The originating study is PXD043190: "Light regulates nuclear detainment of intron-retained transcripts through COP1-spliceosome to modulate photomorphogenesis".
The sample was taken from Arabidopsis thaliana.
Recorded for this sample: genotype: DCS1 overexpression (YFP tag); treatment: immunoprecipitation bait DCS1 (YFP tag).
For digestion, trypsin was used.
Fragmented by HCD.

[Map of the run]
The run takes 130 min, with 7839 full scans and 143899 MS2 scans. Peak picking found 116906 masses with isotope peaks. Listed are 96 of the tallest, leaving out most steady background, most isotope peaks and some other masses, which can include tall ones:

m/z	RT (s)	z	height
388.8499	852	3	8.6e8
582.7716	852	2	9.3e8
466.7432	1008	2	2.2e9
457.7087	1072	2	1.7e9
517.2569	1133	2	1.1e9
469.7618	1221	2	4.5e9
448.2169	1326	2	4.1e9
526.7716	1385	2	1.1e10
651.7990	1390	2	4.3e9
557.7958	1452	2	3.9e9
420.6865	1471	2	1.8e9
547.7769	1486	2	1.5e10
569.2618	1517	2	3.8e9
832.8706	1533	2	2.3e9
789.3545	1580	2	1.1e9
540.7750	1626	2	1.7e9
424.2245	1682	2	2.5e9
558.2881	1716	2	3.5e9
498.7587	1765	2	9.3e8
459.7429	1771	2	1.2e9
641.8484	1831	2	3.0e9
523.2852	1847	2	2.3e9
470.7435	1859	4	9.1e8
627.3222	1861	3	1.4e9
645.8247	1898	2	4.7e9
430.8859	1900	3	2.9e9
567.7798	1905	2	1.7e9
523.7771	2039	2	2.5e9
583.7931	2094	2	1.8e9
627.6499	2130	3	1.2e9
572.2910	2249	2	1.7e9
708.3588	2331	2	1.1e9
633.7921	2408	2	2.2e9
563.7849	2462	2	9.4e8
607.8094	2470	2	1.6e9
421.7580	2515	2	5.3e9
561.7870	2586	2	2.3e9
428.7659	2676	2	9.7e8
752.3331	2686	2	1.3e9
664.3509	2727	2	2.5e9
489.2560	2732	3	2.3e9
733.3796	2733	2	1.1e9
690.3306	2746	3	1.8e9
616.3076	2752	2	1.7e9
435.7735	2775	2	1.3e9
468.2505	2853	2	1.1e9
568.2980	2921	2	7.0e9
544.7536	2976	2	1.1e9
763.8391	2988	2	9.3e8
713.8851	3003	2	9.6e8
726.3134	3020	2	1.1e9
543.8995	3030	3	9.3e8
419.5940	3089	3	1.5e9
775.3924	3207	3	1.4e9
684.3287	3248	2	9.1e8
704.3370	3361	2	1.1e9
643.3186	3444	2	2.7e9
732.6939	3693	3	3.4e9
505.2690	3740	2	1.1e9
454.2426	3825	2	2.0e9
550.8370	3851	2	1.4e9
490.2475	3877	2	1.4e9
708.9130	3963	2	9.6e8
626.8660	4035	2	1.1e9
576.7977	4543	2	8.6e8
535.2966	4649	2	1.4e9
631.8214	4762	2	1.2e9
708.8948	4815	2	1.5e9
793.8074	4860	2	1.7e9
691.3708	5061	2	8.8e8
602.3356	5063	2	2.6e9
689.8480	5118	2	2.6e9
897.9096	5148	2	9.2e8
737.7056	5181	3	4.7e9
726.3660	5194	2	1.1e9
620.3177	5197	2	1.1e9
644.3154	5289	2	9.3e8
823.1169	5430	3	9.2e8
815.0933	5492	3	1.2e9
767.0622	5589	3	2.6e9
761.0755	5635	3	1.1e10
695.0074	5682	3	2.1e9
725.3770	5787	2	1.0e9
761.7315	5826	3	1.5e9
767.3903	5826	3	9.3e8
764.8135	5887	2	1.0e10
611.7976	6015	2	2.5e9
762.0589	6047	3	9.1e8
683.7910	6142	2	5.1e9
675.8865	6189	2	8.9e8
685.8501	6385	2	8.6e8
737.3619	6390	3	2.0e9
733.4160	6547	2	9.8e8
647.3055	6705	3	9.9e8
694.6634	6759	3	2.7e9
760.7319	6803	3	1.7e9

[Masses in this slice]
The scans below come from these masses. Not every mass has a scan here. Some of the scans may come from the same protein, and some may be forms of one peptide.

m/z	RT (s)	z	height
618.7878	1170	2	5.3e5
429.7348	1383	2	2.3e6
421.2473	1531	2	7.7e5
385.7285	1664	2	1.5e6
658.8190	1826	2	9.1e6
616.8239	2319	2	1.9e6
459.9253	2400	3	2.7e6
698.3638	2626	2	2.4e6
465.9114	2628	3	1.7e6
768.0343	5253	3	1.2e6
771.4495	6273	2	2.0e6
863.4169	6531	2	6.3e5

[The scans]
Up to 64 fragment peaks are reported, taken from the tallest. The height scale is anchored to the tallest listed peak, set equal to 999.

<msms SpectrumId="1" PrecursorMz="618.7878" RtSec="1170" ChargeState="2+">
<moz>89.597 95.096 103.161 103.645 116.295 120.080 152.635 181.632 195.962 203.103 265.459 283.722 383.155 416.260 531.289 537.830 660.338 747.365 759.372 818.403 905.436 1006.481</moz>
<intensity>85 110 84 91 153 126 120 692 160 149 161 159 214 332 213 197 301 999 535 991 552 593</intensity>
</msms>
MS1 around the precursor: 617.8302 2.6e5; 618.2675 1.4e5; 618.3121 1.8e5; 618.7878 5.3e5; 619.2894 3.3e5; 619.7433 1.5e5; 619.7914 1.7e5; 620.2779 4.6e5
Ranked matches:
  ETTSASEDIQR [99%]
Protein: Uridine kinase-like protein 4 (UKL4, O65583)
Peak assignments: 203.103 is a2; 416.260 is y3; 531.289 is y4; 660.338 is y5; 747.365 is y6; 818.403 is y7; 905.436 is y8; 1006.481 is y9

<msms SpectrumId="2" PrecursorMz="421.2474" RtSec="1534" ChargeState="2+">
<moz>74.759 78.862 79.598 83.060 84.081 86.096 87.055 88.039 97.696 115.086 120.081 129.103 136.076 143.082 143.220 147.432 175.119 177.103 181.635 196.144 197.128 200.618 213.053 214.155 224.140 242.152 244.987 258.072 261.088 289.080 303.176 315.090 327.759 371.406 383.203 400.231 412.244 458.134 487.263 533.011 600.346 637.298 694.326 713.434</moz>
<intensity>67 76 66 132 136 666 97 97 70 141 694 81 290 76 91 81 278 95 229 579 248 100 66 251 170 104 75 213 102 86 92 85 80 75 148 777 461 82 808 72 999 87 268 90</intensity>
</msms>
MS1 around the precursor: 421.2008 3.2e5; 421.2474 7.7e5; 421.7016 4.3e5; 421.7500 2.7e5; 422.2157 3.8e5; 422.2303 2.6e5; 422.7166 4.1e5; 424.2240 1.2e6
Ranked matches:
  QLLSPQR [99%]
Protein: Cytochrome P450 76C1 (CYP76C1, O64636)
Peak assignments: 86.096 is imm(L/I); 175.119 is y1; 214.155 is a2; 224.140 is b2-H2O; 242.152 is b2; 303.176 is y2; 383.203 is y3-NH3; 400.231 is y3; 412.244 is precursor-H2O(2+); 487.263 is y4; 600.346 is y5; 713.434 is y6

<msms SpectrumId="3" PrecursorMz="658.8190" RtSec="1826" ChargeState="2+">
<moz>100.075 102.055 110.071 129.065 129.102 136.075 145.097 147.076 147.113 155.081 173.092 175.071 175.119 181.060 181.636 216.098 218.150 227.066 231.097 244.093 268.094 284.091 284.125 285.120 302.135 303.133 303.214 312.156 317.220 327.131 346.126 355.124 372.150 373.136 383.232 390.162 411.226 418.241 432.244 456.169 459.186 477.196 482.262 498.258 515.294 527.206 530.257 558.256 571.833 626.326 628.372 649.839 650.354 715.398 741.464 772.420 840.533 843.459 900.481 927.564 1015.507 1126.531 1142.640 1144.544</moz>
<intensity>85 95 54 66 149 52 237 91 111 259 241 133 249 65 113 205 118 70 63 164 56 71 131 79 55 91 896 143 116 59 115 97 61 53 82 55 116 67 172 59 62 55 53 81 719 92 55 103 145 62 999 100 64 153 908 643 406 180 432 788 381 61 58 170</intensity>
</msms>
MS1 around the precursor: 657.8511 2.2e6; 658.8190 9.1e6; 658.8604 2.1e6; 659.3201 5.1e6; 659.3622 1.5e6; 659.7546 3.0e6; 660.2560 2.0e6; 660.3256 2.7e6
Ranked matches:
  ATEDGAGSPVDVAK [99%]
Protein: Protein KAKU4 (KAKU4, Q949W6)
Peak assignments: 102.055 is imm(E); 129.102 is y1-H2O; 145.097 is a2; 147.113 is y1; 155.081 is b2-H2O; 173.092 is b2; 216.098 is internal AGS; 218.150 is y2; 244.093 is internal DGA; 284.125 is b3-H2O; 302.135 is b3; 312.156 is internal PVD; 317.220 is y3; 346.126 is internal TED; 373.136 is internal EDGA; 411.226 is internal PVDV; 432.244 is y4; 456.169 is b5-H2O; 482.262 is internal PVDVA; 527.206 is b6-H2O; 628.372 is y6; 715.398 is y7; 772.420 is y8; 843.459 is y9; 900.481 is y10; 1015.507 is y11; 1126.531 is y12-H2O; 1144.544 is y12

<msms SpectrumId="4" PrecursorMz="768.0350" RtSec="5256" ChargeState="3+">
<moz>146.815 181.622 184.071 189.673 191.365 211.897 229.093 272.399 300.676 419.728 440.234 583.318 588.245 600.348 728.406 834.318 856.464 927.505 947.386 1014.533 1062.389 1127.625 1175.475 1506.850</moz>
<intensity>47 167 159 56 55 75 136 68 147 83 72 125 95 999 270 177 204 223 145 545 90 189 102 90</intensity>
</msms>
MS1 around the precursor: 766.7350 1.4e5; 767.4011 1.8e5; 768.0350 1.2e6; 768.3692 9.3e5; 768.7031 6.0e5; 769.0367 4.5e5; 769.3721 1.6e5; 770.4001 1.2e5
Ranked matches:
  NNPDFTEEDLLSAQQPSIQR [99%]
Protein: Protein KAKU4 (KAKU4, Q949W6)
Peak assignments: 229.093 is b2; 300.676 is y5(2+); 419.728 is y7-H2O(2+); 583.318 is y5-NH3; 588.245 is b5; 600.348 is y5; 728.406 is y6; 856.464 is y7; 927.505 is y8; 947.386 is b8; 1014.533 is y9; 1062.389 is b9; 1127.625 is y10; 1175.475 is b10

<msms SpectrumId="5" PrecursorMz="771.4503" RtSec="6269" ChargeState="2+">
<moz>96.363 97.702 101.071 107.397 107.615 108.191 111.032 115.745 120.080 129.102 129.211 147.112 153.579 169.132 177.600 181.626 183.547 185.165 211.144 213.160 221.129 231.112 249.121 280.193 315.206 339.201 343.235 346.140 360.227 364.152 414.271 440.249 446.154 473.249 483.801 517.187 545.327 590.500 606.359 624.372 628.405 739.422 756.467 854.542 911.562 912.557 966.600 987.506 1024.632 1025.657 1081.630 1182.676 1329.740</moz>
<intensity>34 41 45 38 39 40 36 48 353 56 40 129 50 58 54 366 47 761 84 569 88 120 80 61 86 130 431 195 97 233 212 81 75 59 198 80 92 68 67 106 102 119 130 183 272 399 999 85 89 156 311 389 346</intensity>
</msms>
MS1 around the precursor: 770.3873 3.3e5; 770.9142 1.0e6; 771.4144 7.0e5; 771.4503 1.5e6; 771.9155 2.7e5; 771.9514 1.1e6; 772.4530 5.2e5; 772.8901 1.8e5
Ranked matches:
  LVFTDPIQTLAPVK [99%]
Protein: TBCC domain-containing protein 1 (AXX17_At3g52470, A0A178VHF8)
Peak assignments: 101.071 is imm(Q); 120.080 is imm(F); 129.102 is y1-H2O; 147.112 is y1; 185.165 is a2; 211.144 is internal PI; 213.160 is b2; 221.129 is internal FT-CO; 231.112 is internal FT-H2O; 249.121 is internal FT; 339.201 is internal PIQ; 343.235 is y3; 346.140 is internal FTD-H2O; 360.227 is b3; 364.152 is internal FTD; 414.271 is y4; 440.249 is internal PIQT; 483.801 is y9(2+); 624.372 is internal PIQTLA; 628.405 is y6; 756.467 is y7; 966.600 is y9; 1081.630 is y10; 1182.676 is y11; 1329.740 is y12
Looks chimeric with: DSQDALGPLVDVALK [z=2] - 446.154 is b4; 517.187 is b5; 545.327 is y5; 911.562 is y9

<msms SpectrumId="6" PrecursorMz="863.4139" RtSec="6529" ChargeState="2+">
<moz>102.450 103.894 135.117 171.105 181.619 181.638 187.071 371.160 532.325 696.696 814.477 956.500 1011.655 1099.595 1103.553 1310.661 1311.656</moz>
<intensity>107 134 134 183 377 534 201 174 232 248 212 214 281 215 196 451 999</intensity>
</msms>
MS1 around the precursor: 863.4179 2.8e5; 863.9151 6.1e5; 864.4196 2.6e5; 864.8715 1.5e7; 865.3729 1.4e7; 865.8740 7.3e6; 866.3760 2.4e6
Ranked matches:
  DAAGTPDAANYFPFLR [90%]
Protein: Cytochrome P450 76C1 (CYP76C1, O64636)
Peak assignments: 187.071 is b2; 532.325 is y4; 956.500 is y7; 1310.661 is y11

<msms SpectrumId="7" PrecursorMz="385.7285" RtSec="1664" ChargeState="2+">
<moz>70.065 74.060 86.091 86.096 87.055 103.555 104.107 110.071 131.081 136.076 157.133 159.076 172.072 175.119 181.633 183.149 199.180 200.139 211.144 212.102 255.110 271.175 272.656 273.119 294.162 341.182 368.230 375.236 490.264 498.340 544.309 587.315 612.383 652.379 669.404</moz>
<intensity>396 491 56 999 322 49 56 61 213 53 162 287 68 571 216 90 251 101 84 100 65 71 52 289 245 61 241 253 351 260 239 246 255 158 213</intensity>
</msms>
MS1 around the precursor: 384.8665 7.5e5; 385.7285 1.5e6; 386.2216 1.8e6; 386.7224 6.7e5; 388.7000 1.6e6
Ranked matches:
  TGNIPLR [75%]
Protein: NDR1/HIN1-like protein 6 (NHL6, Q8LD98), if the peptide is right
Peak assignments: 70.065 is imm(P); 74.060 is a1; 86.096 is imm(L/I); 87.055 is imm(N); 131.081 is a2; 159.076 is b2; 172.072 is internal GN; 175.119 is y1; 183.149 is internal IP-CO; 211.144 is internal IP; 255.110 is b3-H2O; 271.175 is y2-NH3; 273.119 is b3; 368.230 is y3-NH3; 498.340 is y4; 612.383 is y5; 652.379 is y6-NH3; 669.404 is y6

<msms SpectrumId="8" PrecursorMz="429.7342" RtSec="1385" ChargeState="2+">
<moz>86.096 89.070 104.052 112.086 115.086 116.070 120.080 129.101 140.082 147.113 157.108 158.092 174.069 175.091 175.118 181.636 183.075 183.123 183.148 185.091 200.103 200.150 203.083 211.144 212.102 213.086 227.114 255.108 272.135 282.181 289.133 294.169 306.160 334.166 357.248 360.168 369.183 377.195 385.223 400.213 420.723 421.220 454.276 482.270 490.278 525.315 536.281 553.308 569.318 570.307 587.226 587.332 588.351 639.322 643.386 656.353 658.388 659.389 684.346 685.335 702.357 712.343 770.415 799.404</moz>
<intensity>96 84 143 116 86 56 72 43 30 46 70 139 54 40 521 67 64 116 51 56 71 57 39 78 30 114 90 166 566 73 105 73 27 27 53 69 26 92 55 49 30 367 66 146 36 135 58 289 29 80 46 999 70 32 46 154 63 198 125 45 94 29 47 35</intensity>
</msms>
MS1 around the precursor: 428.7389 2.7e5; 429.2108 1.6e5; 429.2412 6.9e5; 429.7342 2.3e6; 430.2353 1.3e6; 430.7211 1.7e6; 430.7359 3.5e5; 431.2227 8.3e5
Ranked matches:
  RDPLAMR [99%]
Protein: Protein PLASTID TRANSCRIPTIONALLY ACTIVE 12, chloroplastic (PTAC12, F4IHY7)
Peak assignments: 86.096 is imm(L/I); 104.052 is imm(M); 112.086 is imm(R-NH3); 157.108 is y1-H2O; 158.092 is y1-NH3; 175.091 is internal AM-CO; 175.118 is y1; 183.148 is internal PL-CO; 185.091 is internal DP-CO; 203.083 is internal AM; 211.144 is internal PL; 213.086 is internal DP; 255.108 is b2-NH3; 272.135 is b2; 282.181 is internal PLA; 289.133 is y2-NH3; 294.169 is y5(2+); 306.160 is y2; 334.166 is b6-NH3(2+); 360.168 is y3-NH3; 369.183 is b3; 377.195 is y3; 420.723 is precursor-H2O(2+); 421.220 is precursor-NH3(2+); 454.276 is a4; 482.270 is b4; 490.278 is y4; 525.315 is a5; 536.281 is b5-NH3; 553.308 is b5; 570.307 is y5-NH3; 587.332 is y5; 656.353 is a6; 684.346 is b6; 685.335 is y6-NH3; 702.357 is y6

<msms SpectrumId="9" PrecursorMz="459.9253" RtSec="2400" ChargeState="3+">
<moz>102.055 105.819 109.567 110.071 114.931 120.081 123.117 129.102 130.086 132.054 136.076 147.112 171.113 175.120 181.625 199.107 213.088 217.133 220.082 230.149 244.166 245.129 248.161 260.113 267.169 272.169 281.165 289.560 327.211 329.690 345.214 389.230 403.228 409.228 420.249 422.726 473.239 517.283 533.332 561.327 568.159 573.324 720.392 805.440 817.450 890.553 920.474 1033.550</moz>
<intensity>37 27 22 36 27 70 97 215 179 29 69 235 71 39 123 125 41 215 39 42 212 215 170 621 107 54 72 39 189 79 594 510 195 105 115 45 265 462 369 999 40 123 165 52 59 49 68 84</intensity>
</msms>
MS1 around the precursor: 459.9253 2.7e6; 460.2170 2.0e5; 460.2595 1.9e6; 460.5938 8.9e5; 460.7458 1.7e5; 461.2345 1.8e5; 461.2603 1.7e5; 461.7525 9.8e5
Ranked matches:
  LGRPHPFIDPTK [99%]
Protein: Protein PLASTID TRANSCRIPTIONALLY ACTIVE 12, chloroplastic (PTAC12, F4IHY7)
Peak assignments: 110.071 is imm(H); 120.081 is imm(F); 129.102 is y1-H2O; 130.086 is y1-NH3; 147.112 is y1; 171.113 is b2; 199.107 is internal PT; 213.088 is internal DP; 217.133 is internal PF-CO; 230.149 is y2-H2O; 245.129 is internal PF; 248.161 is y2; 281.165 is b5(2+); 327.211 is b3; 329.690 is b6(2+); 345.214 is y3; 403.228 is b7(2+); 409.228 is y7(2+); 473.239 is internal PFID; 517.283 is b9(2+); 533.332 is a5; 561.327 is b5; 573.324 is y5; 720.392 is y6; 805.440 is b7; 817.450 is y7; 1033.550 is b9

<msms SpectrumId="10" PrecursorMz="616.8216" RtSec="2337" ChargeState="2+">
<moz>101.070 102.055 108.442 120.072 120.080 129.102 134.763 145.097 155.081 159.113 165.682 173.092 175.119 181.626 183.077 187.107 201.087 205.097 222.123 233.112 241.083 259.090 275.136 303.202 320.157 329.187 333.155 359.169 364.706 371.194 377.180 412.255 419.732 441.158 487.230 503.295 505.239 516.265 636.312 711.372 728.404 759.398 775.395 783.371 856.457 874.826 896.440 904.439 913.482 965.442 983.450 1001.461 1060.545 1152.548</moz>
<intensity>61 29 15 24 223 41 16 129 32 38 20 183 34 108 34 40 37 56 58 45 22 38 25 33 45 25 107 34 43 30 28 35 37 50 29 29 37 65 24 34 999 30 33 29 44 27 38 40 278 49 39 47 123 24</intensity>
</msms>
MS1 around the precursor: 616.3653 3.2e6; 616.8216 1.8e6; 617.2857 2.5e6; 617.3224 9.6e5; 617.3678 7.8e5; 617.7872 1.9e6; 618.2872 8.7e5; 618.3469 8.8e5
Ranked matches:
  TAFGQPSQQLR [99%]
Protein: Protein PsbN (psbN, P62113)
Peak assignments: 101.070 is imm(Q); 120.080 is imm(F); 145.097 is a2; 155.081 is b2-H2O; 173.092 is b2; 175.119 is y1; 205.097 is internal FG; 320.157 is b3; 333.155 is internal FGQ; 359.169 is b4-H2O; 364.706 is y6(2+); 377.180 is b4; 419.732 is y7-H2O(2+); 487.230 is b5-H2O; 505.239 is b5; 711.372 is y6-NH3; 728.404 is y6; 856.457 is y7; 913.482 is y8; 1060.545 is y9

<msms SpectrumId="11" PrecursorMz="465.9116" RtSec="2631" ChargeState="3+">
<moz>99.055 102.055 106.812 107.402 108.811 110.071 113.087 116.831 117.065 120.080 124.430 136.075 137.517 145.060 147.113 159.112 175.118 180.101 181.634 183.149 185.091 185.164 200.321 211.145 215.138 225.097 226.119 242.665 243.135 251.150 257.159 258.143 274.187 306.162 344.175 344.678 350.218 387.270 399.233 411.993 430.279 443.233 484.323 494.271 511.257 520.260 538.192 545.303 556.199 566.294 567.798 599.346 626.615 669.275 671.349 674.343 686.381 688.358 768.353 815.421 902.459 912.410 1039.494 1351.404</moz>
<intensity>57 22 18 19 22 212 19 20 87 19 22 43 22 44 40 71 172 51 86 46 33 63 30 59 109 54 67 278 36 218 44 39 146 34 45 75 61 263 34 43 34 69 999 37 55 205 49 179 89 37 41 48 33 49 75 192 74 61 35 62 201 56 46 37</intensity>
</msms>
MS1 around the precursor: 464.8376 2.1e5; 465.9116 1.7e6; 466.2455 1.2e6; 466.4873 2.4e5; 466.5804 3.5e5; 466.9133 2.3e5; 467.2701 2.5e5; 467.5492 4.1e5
Ranked matches:
  GSVLHSESDPLVR [99%]
Protein: TBCC domain-containing protein 1 (AXX17_At3g52470, A0A178VHF8)
Peak assignments: 102.055 is imm(E); 110.071 is imm(H); 117.065 is a2; 145.060 is b2; 175.118 is y1; 183.149 is internal PL-CO; 211.145 is internal PL; 225.097 is internal HS; 226.119 is b3-H2O; 242.665 is y4(2+); 251.150 is internal LH; 257.159 is y2-NH3; 274.187 is y2; 350.218 is internal VLH; 387.270 is y3; 484.323 is y4; 494.271 is b5; 511.257 is y9-H2O(2+); 520.260 is y9(2+); 567.798 is y10-H2O(2+); 599.346 is y5; 686.381 is y6; 815.421 is y7; 902.459 is y8; 912.410 is b9

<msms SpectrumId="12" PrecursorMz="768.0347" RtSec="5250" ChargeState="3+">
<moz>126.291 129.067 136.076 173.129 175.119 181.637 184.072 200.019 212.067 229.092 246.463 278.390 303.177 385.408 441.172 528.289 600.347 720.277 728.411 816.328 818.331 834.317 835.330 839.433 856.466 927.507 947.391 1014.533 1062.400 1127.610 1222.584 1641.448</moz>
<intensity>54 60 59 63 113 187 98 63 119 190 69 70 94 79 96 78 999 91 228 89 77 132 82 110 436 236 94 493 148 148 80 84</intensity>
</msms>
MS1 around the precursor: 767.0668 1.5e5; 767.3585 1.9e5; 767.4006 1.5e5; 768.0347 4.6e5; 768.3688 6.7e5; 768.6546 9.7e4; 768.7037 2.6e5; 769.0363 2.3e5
Same precursor as scan 4 and at about the same time. Recurring here: scan 4's b2, b9, y5, y6, y7, y8, y9 and y10.
Ranked matches:
  NNPDFTEEDLLSAQQPSIQR [99%]
Protein: Protein KAKU4 (KAKU4, Q949W6)
Peak assignments: 175.119 is y1; 212.067 is b2-NH3; 229.092 is b2; 303.177 is y2; 441.172 is b4; 600.347 is y5; 728.411 is y6; 818.331 is b7; 839.433 is y7-NH3; 856.466 is y7; 927.507 is y8; 1014.533 is y9; 1062.400 is b9; 1127.610 is y10

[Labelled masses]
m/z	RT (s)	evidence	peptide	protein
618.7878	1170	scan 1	ETTSASEDIQR	UKL4
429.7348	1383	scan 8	RDPLAMR	PTAC12
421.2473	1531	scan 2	QLLSPQR	CYP76C1
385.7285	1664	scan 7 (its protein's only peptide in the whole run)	TGNIPLR (uncertain)	NHL6, if the peptide is right (rests on one peptide)
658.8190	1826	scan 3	ATEDGAGSPVDVAK	KAKU4
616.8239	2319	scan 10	TAFGQPSQQLR	psbN
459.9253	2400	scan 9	LGRPHPFIDPTK	PTAC12
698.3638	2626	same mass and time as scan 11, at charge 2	GSVLHSESDPLVR	TBCC domain-containing protein 1 (A0A178VHF8)
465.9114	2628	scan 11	GSVLHSESDPLVR	TBCC domain-containing protein 1 (A0A178VHF8)
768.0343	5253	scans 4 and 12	NNPDFTEEDLLSAQQPSIQR	KAKU4
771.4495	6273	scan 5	LVFTDPIQTLAPVK	TBCC domain-containing protein 1 (A0A178VHF8)
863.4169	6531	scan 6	DAAGTPDAANYFPFLR	CYP76C1

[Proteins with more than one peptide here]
- Scans 2 and 6: 2 peptides of Cytochrome P450 76C1 (CYP76C1, O64636). These scans cover residues 141-147 and 220-235 of its 512 residues.
- Scans 3, 4 and 12: 2 peptides of Protein KAKU4 (KAKU4, Q949W6). These scans cover residues 101-120 and 205-218 of its 485 residues.
- Scans 5 and 11: 2 peptides of TBCC domain-containing protein 1 (AXX17_At3g52470, A0A178VHF8). These scans cover residues 48-61 and 97-109 of its 880 residues.
- Scans 8 and 9: 2 peptides of Protein PLASTID TRANSCRIPTIONALLY ACTIVE 12, chloroplastic (PTAC12, F4IHY7). These scans cover residues 207-218 and 365-371 of its 527 residues.